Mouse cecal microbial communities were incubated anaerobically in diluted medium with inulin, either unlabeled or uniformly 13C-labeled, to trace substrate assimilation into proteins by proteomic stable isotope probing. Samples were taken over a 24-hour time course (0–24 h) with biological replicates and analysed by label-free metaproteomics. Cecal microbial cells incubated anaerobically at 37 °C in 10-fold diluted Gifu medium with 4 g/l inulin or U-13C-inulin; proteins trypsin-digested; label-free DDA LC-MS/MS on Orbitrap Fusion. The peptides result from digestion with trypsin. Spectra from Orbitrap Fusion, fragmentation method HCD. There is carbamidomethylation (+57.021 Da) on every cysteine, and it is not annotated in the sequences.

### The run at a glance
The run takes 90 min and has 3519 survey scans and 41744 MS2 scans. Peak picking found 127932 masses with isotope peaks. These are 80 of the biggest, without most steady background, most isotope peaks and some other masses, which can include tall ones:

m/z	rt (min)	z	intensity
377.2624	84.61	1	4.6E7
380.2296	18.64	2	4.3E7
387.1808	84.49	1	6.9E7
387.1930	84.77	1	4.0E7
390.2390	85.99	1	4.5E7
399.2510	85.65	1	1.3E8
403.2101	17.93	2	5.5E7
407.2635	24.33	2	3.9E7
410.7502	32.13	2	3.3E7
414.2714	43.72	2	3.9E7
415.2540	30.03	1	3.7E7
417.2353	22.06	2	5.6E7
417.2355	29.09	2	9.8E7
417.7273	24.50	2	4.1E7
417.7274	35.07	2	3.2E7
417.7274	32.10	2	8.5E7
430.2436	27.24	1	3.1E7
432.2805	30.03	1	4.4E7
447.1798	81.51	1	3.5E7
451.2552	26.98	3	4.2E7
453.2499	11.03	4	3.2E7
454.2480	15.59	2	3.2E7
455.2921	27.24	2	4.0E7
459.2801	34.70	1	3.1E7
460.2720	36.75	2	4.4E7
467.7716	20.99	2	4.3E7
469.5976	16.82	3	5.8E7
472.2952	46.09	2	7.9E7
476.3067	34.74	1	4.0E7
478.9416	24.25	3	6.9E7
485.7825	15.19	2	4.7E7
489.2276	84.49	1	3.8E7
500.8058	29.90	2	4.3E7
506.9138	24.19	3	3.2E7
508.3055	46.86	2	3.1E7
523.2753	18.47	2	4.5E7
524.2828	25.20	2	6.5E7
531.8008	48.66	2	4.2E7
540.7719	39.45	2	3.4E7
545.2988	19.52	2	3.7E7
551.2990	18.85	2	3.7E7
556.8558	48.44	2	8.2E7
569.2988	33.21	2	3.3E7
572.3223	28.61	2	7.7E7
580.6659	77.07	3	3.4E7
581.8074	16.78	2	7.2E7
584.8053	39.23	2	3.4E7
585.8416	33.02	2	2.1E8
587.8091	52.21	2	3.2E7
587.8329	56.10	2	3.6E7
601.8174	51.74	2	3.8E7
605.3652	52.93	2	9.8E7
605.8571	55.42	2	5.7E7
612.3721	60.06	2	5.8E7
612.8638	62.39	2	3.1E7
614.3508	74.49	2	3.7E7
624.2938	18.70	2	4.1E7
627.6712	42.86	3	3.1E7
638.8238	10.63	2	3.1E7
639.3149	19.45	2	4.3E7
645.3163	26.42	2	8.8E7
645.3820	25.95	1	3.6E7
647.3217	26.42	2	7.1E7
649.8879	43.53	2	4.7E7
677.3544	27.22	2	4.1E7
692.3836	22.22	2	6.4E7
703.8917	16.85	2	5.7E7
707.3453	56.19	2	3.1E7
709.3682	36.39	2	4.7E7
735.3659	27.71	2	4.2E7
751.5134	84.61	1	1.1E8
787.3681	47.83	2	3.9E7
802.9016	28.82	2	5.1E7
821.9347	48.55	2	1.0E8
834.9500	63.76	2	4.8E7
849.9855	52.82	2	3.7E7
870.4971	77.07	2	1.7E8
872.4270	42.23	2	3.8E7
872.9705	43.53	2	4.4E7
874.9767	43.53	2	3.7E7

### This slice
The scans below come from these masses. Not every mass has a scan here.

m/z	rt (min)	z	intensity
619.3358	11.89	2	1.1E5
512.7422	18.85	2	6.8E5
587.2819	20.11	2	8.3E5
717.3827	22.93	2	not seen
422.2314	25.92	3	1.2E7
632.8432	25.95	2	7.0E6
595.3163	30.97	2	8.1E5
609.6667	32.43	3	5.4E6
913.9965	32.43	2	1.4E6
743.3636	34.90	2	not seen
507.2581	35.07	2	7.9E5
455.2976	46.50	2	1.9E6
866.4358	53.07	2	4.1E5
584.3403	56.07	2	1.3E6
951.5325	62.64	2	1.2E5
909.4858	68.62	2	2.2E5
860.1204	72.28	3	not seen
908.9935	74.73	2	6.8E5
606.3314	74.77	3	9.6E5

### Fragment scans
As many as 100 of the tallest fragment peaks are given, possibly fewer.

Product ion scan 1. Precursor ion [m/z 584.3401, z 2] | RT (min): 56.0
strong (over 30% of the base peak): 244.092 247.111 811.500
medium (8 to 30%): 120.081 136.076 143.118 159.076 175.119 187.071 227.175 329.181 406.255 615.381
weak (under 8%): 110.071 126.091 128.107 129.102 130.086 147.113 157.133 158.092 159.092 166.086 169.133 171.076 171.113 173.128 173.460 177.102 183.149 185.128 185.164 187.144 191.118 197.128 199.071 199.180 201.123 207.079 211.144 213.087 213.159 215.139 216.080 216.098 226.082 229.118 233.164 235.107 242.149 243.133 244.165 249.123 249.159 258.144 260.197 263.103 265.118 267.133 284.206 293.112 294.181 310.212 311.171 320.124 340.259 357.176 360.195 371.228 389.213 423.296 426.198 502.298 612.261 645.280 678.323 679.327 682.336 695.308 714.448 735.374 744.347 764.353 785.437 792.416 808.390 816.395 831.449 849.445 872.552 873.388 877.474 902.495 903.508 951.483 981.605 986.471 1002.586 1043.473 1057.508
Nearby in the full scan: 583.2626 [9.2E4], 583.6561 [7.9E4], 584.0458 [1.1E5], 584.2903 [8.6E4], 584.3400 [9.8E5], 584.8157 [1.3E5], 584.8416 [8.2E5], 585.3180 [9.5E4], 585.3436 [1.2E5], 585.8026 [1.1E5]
Putative peptide: DAGIPVIVIDR [fairly high]
Peak assignments:
| m/z | ion |
|---|---|
| 175.119 | y1 |
| 502.298 | y4 |
| 615.381 | y5 |
| 714.448 | y6 |
| 811.500 | y7 |
| 406.255 | y7^2 |
| 981.605 | y9 |
| 187.071 | b2 |
| 244.092 | b3 |
| 357.176 | b4 |
| 158.092 | y1-NH3 |
| 226.082 | b3-H2O |
| 159.076 | a2 |
| 216.098 | a3 |
| 329.181 | a4 |
| 242.149 | int(AGI) |
| 310.212 | int(IPV) |
| 423.296 | int(IPVI) |

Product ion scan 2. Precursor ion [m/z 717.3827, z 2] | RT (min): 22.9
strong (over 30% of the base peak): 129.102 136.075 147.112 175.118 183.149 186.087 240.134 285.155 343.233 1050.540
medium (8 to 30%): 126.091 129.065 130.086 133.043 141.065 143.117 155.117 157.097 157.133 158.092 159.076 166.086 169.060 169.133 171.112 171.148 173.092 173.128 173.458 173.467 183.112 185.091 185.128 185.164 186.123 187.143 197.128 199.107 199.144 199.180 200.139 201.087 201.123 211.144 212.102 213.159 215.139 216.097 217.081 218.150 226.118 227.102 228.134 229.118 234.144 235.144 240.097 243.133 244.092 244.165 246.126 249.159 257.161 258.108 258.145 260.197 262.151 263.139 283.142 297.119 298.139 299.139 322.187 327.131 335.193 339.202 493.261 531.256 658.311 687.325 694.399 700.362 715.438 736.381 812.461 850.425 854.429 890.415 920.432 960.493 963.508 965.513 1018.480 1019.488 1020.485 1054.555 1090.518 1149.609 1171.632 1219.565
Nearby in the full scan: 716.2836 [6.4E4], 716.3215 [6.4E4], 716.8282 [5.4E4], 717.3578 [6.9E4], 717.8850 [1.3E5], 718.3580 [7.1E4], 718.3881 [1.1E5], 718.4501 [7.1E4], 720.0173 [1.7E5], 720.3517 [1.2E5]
Putative peptide: ANVVSINSGVSATSK [high]
Peak assignments:
| m/z | ion |
|---|---|
| 147.112 | y1 |
| 234.144 | y2 |
| 335.193 | y3 |
| 493.261 | y5 |
| 736.381 | y8 |
| 850.425 | y9 |
| 963.508 | y10 |
| 1050.540 | y11 |
| 1149.609 | y12 |
| 186.087 | b2 |
| 285.155 | b3 |
| 129.102 | y1-H2O |
| 130.086 | y1-NH3 |
| 169.060 | b2-NH3 |
| 158.092 | a2 |
| 257.161 | a3 |
| 240.134 | int(VSA-H2O) |
| 258.145 | int(VSA) |

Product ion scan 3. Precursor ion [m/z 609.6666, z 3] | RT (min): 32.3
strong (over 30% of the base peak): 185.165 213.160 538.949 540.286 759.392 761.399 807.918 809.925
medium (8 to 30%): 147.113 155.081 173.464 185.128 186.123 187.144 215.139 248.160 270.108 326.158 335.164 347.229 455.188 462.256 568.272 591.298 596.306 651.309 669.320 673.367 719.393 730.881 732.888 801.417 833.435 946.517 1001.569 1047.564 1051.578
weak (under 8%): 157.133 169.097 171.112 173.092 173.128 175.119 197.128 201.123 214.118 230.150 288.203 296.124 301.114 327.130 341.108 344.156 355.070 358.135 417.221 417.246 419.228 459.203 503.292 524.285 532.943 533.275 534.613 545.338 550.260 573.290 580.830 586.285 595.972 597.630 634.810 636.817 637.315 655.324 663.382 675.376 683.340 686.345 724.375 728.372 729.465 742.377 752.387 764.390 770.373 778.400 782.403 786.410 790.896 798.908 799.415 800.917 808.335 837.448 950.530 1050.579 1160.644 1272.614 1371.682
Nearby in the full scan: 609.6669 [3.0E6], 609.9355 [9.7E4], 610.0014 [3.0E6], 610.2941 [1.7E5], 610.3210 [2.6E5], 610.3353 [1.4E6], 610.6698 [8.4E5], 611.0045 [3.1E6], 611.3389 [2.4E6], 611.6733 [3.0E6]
Putative peptide: LVPGDGQITINKEDVTK [high]
Peak assignments:
| m/z | ion |
|---|---|
| 147.113 | y1 |
| 248.160 | y2 |
| 347.229 | y3 |
| 462.256 | y4 |
| 591.298 | y5 |
| 719.393 | y6 |
| 833.435 | y7 |
| 417.221 | y7^2 |
| 946.517 | y8 |
| 1047.564 | y9 |
| 524.285 | y9^2 |
| 1160.644 | y10 |
| 580.830 | y10^2 |
| 673.367 | y12^2 |
| 730.881 | y13^2 |
| 759.392 | y14^2 |
| 807.918 | y15^2 |
| 538.949 | y15^3 |
| 213.160 | b2 |
| 230.150 | y2-H2O |
| 573.290 | y5-H2O |
| 798.908 | y15-H2O^2 |
| 185.165 | a2 |
| 270.108 | int(PGD) |
| 301.114 | int(DGQ) |
| 327.130 | int(PGDG) |
| 358.135 | int(GDGQ) |
| 455.188 | int(PGDGQ) |
| 568.272 | int(PGDGQI) |
| 799.415 | y15-H2O^2 13C |

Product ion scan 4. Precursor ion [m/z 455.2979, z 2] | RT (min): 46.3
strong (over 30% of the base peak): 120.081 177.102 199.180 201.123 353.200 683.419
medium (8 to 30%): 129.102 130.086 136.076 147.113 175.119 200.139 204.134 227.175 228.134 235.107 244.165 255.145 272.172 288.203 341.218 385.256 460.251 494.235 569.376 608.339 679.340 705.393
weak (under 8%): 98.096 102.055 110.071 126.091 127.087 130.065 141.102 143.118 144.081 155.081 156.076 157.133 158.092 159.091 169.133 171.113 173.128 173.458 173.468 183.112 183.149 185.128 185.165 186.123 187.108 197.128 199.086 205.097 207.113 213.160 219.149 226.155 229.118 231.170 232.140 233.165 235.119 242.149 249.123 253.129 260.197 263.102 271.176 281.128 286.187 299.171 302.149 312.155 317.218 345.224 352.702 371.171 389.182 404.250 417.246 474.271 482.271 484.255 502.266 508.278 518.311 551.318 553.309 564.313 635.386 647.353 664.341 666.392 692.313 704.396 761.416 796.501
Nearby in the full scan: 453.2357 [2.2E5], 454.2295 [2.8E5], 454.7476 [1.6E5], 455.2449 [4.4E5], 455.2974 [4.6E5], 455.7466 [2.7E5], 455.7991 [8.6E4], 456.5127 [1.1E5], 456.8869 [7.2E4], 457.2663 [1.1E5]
Putative peptide: LINIALPR [low]; else LINLALPR [low]
Peak assignments, taking the likeliest candidate:
| m/z | ion |
|---|---|
| 175.119 | y1 |
| 272.172 | y2 |
| 385.256 | y3 |
| 569.376 | y5 |
| 683.419 | y6 |
| 796.501 | y7 |
| 227.175 | b2 |
| 341.218 | b3 |
| 158.092 | y1-NH3 |
| 255.145 | y2-NH3 |
| 666.392 | y6-NH3 |
| 199.180 | a2 |
| 299.171 | int(NIA) |

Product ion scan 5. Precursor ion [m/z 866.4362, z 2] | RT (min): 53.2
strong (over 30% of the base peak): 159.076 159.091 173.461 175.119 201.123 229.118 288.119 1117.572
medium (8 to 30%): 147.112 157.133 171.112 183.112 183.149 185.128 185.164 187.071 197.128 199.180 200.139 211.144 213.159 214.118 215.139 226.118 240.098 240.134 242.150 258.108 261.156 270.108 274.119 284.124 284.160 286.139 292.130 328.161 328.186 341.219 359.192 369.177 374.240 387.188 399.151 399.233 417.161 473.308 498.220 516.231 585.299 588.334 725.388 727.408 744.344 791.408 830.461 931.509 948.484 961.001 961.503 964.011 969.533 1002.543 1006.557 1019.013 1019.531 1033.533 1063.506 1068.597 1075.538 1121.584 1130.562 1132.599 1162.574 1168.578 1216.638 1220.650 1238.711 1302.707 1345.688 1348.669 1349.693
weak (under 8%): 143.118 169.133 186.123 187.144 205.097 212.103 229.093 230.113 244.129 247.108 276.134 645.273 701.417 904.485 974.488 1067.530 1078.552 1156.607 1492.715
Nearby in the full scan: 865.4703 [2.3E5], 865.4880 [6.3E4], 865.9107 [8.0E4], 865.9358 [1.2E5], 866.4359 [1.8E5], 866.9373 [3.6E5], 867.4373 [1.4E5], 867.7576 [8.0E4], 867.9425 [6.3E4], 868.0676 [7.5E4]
Putative peptide: TGEVEVDATEIDVLNK [high]
Peak assignments:
| m/z | ion |
|---|---|
| 147.112 | y1 |
| 261.156 | y2 |
| 374.240 | y3 |
| 473.308 | y4 |
| 588.334 | y5 |
| 701.417 | y6 |
| 830.461 | y7 |
| 931.509 | y8 |
| 1002.543 | y9 |
| 1117.572 | y10 |
| 1216.638 | y11 |
| 1345.688 | y12 |
| 159.076 | b2 |
| 288.119 | b3 |
| 387.188 | b4 |
| 516.231 | b5 |
| 244.129 | y2-NH3 |
| 270.108 | b3-H2O |
| 369.177 | b4-H2O |
| 498.220 | b5-H2O |
| 359.192 | a4 |
| 286.139 | int(GEV) |
| 328.186 | int(VEV) |
| 417.161 | int(DATE) |

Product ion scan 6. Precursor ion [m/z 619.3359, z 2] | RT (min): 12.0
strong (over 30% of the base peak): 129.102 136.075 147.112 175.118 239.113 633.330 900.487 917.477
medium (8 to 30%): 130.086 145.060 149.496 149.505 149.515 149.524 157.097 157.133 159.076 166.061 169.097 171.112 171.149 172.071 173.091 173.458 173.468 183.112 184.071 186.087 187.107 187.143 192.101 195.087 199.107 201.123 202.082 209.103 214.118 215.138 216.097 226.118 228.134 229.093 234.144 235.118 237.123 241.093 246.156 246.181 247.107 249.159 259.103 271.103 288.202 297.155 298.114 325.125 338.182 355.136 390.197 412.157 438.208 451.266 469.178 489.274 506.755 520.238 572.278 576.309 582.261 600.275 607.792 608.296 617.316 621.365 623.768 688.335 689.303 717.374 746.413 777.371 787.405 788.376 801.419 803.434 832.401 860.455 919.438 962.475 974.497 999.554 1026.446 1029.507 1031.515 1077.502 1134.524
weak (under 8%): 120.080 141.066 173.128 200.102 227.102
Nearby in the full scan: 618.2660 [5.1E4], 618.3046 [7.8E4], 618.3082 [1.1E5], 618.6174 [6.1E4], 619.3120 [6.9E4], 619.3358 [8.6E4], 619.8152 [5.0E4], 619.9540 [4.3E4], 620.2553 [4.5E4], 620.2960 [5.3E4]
Putative peptide: THVLVGNGGEVR [medium]
Peak assignments:
| m/z | ion |
|---|---|
| 175.118 | y1 |
| 688.335 | y7 |
| 787.405 | y8 |
| 900.487 | y9 |
| 999.554 | y10 |
| 239.113 | b2 |
| 338.182 | b3 |
| 451.266 | b4 |

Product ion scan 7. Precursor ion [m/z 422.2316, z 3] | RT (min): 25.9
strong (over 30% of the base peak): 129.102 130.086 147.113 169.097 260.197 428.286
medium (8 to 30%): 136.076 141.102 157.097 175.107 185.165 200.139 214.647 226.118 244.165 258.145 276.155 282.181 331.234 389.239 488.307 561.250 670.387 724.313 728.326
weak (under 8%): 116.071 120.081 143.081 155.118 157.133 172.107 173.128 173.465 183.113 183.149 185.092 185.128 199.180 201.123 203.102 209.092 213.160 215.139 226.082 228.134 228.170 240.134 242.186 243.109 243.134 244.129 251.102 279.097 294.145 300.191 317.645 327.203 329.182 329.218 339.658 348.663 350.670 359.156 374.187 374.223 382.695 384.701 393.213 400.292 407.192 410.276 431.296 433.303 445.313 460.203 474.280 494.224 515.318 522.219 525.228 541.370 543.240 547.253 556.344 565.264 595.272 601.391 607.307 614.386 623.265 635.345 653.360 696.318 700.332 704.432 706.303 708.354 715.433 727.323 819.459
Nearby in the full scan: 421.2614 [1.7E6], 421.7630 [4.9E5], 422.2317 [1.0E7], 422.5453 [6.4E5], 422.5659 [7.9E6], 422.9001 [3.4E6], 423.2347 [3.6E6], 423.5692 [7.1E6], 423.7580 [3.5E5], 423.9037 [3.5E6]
Putative peptide: TTDKDYLPAIK [high]
Peak assignments:
| m/z | ion |
|---|---|
| 147.113 | y1 |
| 260.197 | y2 |
| 331.234 | y3 |
| 428.286 | y4 |
| 214.647 | y4^2 |
| 541.370 | y5 |
| 704.432 | y6 |
| 819.459 | y7 |
| 474.280 | y8^2 |
| 203.102 | b2 |
| 561.250 | b5 |
| 724.313 | b6 |
| 129.102 | y1-H2O |
| 130.086 | y1-NH3 |
| 242.186 | y2-H2O |
| 410.276 | y4-H2O |
| 185.092 | b2-H2O |
| 543.240 | b5-H2O |
| 706.303 | b6-H2O |
| 175.107 | a2 |
| 696.318 | a6 |
| 282.181 | int(LPA) |
| 359.156 | int(DKD) |
| 407.192 | int(KDY) |
| 460.203 | int(TDKD) |
| 522.219 | int(DKDY) |
| 136.076 | Y immonium |

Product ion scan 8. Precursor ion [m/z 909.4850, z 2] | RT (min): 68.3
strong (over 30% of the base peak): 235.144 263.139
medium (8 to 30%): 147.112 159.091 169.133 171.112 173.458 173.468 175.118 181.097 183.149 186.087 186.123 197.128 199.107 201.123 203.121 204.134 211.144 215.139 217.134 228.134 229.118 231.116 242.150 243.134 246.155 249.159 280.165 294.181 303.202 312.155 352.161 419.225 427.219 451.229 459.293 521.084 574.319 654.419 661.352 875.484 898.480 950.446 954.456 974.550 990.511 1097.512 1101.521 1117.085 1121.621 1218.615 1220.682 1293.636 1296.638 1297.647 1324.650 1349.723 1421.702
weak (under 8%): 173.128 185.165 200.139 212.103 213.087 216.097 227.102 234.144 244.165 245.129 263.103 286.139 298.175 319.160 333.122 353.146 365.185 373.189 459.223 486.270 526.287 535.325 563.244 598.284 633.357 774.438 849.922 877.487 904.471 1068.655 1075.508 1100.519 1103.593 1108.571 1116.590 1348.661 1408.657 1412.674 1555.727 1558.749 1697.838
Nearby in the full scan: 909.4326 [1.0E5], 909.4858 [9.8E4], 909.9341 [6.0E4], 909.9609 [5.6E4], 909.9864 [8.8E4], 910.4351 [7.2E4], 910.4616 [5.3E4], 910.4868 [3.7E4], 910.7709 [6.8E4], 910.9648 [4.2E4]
Putative peptide: GNPTVEVFVTLSN[+0.9840]GVVGK [high]
Peak assignments:
| m/z | ion |
|---|---|
| 147.112 | y1 |
| 204.134 | y2 |
| 303.202 | y3 |
| 459.293 | y5 |
| 574.319 | y6 |
| 661.352 | y7 |
| 774.438 | y8 |
| 875.484 | y9 |
| 974.550 | y10 |
| 1121.621 | y11 |
| 1220.682 | y12 |
| 1349.723 | y13 |
| 598.284 | b6 |
| 186.123 | y2-H2O |
| 352.161 | b4-H2O |
| 353.146 | b4-NH3 |
| 451.229 | b5-H2O |
| 280.165 | int(PTV-H2O) |
| 298.175 | int(PTV) |
| 427.219 | int(PTVE) |
| 526.287 | int(PTVEV) |

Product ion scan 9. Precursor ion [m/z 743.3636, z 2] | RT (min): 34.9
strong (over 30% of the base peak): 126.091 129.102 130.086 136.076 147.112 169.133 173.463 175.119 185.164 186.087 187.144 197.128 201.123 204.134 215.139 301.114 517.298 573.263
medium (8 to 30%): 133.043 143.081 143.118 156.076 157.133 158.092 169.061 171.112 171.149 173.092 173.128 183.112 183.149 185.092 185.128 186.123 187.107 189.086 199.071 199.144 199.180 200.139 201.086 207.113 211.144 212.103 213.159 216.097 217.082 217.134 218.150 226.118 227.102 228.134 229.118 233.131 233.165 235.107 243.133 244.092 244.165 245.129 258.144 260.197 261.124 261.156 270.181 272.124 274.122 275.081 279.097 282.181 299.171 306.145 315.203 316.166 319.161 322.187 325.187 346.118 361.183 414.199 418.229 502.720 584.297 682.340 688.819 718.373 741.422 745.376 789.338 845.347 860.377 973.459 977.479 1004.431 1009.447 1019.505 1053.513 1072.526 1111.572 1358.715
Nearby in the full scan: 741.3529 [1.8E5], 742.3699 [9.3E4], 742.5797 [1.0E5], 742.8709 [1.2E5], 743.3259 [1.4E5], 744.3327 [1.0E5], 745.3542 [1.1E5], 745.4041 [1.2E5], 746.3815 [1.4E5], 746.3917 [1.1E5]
Putative peptide: NADLVLATDPDADR [medium]; else NADIVLATDPDADR [very low]
Peak assignments, taking the likeliest candidate:
| m/z | ion |
|---|---|
| 175.119 | y1 |
| 361.183 | y3 |
| 573.263 | y5 |
| 789.338 | y7 |
| 860.377 | y8 |
| 973.459 | y9 |
| 1072.526 | y10 |
| 186.087 | b2 |
| 301.114 | b3 |
| 414.199 | b4 |
| 169.061 | b2-NH3 |
| 158.092 | a2 |

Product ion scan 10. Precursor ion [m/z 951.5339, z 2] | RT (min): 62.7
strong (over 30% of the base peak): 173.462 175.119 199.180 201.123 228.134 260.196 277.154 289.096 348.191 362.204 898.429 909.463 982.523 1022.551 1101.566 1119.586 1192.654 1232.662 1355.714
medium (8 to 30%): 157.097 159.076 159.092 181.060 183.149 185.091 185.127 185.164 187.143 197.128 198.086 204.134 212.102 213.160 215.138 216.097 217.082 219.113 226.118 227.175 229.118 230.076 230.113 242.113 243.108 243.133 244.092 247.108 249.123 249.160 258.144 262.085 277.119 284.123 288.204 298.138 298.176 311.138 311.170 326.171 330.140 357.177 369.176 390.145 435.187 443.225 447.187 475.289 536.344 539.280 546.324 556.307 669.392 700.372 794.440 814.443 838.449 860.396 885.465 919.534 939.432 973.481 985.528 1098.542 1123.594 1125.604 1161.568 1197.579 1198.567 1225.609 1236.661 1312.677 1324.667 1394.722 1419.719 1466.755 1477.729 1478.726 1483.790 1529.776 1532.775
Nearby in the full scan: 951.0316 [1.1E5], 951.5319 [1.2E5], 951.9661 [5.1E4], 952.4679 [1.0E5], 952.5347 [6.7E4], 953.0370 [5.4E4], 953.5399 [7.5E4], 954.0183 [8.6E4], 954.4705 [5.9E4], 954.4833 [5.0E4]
Putative peptide: LLSQNLIHPAYDYILK with an M+1 precursor [high]
Peak assignments:
| m/z | ion |
|---|---|
| 260.196 | y2 |
| 536.344 | y4 |
| 814.443 | y6 |
| 885.465 | y7 |
| 982.523 | y8 |
| 1119.586 | y9 |
| 1232.662 | y10 |
| 227.175 | b2 |
| 556.307 | b5 |
| 669.392 | b6 |
| 919.534 | b8 |
| 1101.566 | y9-H2O |
| 539.280 | b5-NH3 |
| 199.180 | a2 |
| 330.140 | int(SQN) |
| 443.225 | int(LSQN) |
| 447.187 | int(PAYD) |

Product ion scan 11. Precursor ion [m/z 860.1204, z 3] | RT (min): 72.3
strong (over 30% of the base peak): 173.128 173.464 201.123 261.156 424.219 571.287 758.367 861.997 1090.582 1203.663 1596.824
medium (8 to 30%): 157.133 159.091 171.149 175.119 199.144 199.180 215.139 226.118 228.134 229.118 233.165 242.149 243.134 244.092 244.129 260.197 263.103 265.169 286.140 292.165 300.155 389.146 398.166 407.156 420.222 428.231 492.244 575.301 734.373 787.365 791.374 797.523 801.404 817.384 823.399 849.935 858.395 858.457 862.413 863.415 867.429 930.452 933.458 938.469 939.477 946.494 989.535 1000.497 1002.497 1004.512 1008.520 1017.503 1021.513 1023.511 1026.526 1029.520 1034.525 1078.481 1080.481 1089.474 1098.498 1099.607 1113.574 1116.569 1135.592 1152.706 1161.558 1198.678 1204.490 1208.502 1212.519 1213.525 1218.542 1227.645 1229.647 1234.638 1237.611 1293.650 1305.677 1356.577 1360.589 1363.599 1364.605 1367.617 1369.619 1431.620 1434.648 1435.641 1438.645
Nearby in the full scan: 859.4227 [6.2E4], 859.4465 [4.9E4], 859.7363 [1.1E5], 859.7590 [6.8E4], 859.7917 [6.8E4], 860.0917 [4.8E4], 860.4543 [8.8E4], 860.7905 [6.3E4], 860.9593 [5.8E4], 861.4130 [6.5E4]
Putative peptide: LGFTVVPKALMCGSVSLHTM[+15.9949]WAR with an M+1 precursor [low]
Peak assignments:
| m/z | ion |
|---|---|
| 175.119 | y1 |
| 817.384 | y6 |
| 1017.503 | y8 |
| 1116.569 | y9 |
| 1021.513 | y18-H2O^2 |
| 159.091 | W immonium |

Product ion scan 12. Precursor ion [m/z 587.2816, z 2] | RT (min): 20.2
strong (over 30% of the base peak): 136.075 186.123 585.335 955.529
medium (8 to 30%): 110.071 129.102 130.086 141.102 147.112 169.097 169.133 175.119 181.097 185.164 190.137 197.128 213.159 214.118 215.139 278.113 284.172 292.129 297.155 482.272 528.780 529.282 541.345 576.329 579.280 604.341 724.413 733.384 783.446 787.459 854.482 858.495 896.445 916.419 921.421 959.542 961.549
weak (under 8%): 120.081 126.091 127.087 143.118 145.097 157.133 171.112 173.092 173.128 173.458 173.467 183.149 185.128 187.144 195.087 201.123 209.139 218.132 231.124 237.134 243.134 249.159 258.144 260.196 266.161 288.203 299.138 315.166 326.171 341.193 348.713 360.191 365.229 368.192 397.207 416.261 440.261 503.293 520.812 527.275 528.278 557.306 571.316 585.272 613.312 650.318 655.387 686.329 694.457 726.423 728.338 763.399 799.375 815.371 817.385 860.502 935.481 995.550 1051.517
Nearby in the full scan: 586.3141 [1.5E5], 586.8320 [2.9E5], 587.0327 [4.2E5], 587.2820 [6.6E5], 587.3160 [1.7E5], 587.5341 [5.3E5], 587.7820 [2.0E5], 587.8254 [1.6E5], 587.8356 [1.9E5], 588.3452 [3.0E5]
Putative peptide: GGYYETSGALR [fairly high]
Peak assignments:
| m/z | ion |
|---|---|
| 175.119 | y1 |
| 288.203 | y2 |
| 416.261 | y4 |
| 503.293 | y5 |
| 604.341 | y6 |
| 733.384 | y7 |
| 896.445 | y8 |
| 278.113 | b3 |
| 136.075 | Y immonium |

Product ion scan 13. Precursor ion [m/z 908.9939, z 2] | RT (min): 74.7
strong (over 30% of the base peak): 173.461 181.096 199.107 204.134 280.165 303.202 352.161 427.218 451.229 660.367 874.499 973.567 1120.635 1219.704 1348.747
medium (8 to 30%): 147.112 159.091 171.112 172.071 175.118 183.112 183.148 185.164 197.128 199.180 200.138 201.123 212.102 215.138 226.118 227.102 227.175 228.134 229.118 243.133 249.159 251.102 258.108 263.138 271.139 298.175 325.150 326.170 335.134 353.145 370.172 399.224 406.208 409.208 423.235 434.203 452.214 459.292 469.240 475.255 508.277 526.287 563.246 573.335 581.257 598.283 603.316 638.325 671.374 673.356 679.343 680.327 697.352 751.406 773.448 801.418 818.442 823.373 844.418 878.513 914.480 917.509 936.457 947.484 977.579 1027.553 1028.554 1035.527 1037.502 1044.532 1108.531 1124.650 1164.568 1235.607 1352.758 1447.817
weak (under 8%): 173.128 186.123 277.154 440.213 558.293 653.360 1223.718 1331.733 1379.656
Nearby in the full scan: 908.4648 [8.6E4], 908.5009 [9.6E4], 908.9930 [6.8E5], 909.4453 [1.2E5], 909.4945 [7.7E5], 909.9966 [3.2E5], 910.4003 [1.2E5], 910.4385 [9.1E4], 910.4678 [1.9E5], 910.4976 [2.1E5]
Compared with scan 8, the neutral mass is about 0.98 Da lighter. Shared peaks include scan 8's b6, y1, y2, y3 and y5. Shifted by that mass: scan 8's y6 to 573.335, y7 to 660.367, y8 to 773.448, y9 to 874.499, y10 to 973.567.
Putative peptide: GNPTVEVFVTLSNGVVGK [high]
Peak assignments:
| m/z | ion |
|---|---|
| 147.112 | y1 |
| 204.134 | y2 |
| 303.202 | y3 |
| 459.292 | y5 |
| 573.335 | y6 |
| 660.367 | y7 |
| 773.448 | y8 |
| 874.499 | y9 |
| 973.567 | y10 |
| 1120.635 | y11 |
| 1219.704 | y12 |
| 1348.747 | y13 |
| 1447.817 | y14 |
| 172.071 | b2 |
| 370.172 | b4 |
| 469.240 | b5 |
| 598.283 | b6 |
| 697.352 | b7 |
| 844.418 | b8 |
| 1044.532 | b10 |
| 186.123 | y2-H2O |
| 352.161 | b4-H2O |
| 353.145 | b4-NH3 |
| 451.229 | b5-H2O |
| 452.214 | b5-NH3 |
| 581.257 | b6-NH3 |
| 679.343 | b7-H2O |
| 680.327 | b7-NH3 |
| 171.112 | int(PT-CO) |
| 173.128 | int(TV-CO) |
| 181.096 | int(PT-H2O) |
| 183.112 | int(TV-H2O) |
| 197.128 | int(TL-H2O) |
| 199.107 | int(PT) |
| 201.123 | int(TV) |
| 212.102 | int(NP) |
| 215.138 | int(TL) |
| 229.118 | int(VE) |
| 271.139 | int(NGV) |
| 280.165 | int(PTV-H2O) |
| 298.175 | int(PTV) |
| 427.218 | int(PTVE) |
| 475.255 | int(VEVF) |
| 526.287 | int(PTVEV) |
| 673.356 | int(PTVEVF) |

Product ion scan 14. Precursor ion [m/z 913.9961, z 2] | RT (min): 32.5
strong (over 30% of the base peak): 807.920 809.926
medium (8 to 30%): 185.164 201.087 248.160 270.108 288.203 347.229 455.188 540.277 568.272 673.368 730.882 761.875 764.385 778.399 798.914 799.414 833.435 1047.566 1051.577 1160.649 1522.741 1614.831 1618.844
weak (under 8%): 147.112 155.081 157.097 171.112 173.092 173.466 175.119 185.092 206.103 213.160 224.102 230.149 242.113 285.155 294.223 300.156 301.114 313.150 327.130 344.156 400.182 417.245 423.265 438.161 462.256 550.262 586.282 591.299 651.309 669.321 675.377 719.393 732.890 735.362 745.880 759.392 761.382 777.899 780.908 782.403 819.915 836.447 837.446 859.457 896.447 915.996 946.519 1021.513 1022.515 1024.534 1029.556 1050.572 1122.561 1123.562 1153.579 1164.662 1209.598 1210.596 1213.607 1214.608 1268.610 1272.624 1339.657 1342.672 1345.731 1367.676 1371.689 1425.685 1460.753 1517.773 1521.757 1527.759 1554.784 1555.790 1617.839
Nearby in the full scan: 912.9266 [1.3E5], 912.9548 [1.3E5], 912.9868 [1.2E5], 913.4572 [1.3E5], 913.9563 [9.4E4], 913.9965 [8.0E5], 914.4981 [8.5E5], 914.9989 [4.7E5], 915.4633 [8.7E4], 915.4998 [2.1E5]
Same neutral mass as scan 3, at another charge and at about the same time. Recurring here: that scan's y7, y8, y9, y10, y12^2, y13^2, y14^2 and y15^2.
Putative peptide: LVPGDGQITINKEDVTK [high]
Peak assignments:
| m/z | ion |
|---|---|
| 147.112 | y1 |
| 248.160 | y2 |
| 347.229 | y3 |
| 462.256 | y4 |
| 591.299 | y5 |
| 719.393 | y6 |
| 833.435 | y7 |
| 946.519 | y8 |
| 1047.566 | y9 |
| 1160.649 | y10 |
| 1345.731 | y12 |
| 673.368 | y12^2 |
| 1460.753 | y13 |
| 730.882 | y13^2 |
| 1517.773 | y14 |
| 759.392 | y14^2 |
| 1614.831 | y15 |
| 807.920 | y15^2 |
| 213.160 | b2 |
| 230.149 | y2-H2O |
| 1029.556 | y9-H2O |
| 798.914 | y15-H2O^2 |
| 799.414 | y15-NH3^2 |
| 185.164 | a2 |
| 155.081 | int(PG) |
| 270.108 | int(PGD) |
| 301.114 | int(DGQ) |
| 327.130 | int(PGDG) |
| 455.188 | int(PGDGQ) |
| 568.272 | int(PGDGQI) |

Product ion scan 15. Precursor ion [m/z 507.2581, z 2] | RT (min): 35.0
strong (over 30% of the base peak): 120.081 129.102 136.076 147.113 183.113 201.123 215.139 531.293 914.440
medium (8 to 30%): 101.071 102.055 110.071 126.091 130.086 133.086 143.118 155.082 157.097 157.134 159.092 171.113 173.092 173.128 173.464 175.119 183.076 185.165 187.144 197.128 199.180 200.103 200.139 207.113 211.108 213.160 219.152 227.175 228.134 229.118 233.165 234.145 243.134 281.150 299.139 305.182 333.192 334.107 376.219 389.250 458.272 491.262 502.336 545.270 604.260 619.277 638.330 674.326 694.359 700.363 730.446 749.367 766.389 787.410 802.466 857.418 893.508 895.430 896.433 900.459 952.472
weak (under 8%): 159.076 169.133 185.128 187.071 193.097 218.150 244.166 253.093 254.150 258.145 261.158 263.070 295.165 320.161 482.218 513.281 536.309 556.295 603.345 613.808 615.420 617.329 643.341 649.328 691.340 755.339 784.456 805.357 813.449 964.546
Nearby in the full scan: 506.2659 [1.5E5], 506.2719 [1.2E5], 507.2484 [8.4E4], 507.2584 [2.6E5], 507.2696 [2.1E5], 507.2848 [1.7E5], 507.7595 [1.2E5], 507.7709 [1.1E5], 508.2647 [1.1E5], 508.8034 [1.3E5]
Putative peptide: VGYYPTWK [high]
Peak assignments:
| m/z | ion |
|---|---|
| 147.113 | y1 |
| 333.192 | y2 |
| 531.293 | y4 |
| 694.359 | y5 |
| 857.418 | y6 |
| 914.440 | y7 |
| 157.097 | b2 |
| 320.161 | b3 |
| 130.086 | y1-NH3 |
| 513.281 | y4-H2O |
| 896.433 | y7-H2O |
| 129.102 | a2 |
| 136.076 | Y immonium |
| 159.092 | W immonium |

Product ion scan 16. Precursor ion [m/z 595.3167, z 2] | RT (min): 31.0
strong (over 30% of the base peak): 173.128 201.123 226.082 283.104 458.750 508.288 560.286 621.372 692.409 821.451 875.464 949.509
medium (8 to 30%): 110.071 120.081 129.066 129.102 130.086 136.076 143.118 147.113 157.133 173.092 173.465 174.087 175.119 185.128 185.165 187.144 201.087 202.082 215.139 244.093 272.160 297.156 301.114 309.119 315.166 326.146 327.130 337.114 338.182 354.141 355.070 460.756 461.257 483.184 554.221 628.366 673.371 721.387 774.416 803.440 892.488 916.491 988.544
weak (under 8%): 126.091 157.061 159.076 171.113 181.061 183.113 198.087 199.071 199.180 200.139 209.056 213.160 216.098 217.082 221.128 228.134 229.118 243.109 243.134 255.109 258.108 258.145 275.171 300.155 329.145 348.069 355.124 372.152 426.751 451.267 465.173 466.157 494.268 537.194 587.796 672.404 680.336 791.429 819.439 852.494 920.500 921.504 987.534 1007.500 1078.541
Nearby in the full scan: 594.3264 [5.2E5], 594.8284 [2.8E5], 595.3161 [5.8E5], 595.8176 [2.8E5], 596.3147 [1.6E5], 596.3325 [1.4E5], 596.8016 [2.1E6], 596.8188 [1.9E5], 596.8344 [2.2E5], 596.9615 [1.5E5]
Putative peptide: NSLTTLPMGGAK [high]
Peak assignments:
| m/z | ion |
|---|---|
| 147.113 | y1 |
| 275.171 | y3 |
| 560.286 | y6 |
| 673.371 | y7 |
| 774.416 | y8 |
| 875.464 | y9 |
| 988.544 | y10 |
| 202.082 | b2 |
| 315.166 | b3 |
| 129.102 | y1-H2O |
| 130.086 | y1-NH3 |
| 200.139 | y2-H2O |
| 201.123 | y2-NH3 |
| 258.145 | y3-NH3 |
| 297.156 | b3-H2O |
| 174.087 | a2 |

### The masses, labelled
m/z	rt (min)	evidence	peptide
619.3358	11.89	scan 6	THVLVGNGGEVR (uncertain)
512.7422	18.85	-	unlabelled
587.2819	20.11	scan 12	GGYYETSGALR
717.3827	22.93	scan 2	ANVVSINSGVSATSK
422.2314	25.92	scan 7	TTDKDYLPAIK
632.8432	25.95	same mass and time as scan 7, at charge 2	TTDKDYLPAIK
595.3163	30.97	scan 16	NSLTTLPMGGAK
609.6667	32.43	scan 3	LVPGDGQITINKEDVTK
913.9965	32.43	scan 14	LVPGDGQITINKEDVTK
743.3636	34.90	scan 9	NADLVLATDPDADR (I or L uncertain)
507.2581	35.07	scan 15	VGYYPTWK
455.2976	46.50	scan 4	LINIALPR (I or L uncertain)
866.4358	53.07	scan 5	TGEVEVDATEIDVLNK
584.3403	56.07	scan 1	DAGIPVIVIDR
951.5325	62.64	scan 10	LLSQNLIHPAYDYILK with an M+1 precursor
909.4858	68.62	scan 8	GNPTVEVFVTLSN[+0.9840]GVVGK
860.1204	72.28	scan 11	LGFTVVPKALMCGSVSLHTM[+15.9949]WAR with an M+1 precursor (only a guess)
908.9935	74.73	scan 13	GNPTVEVFVTLSNGVVGK
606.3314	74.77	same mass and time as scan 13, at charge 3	GNPTVEVFVTLSNGVVGK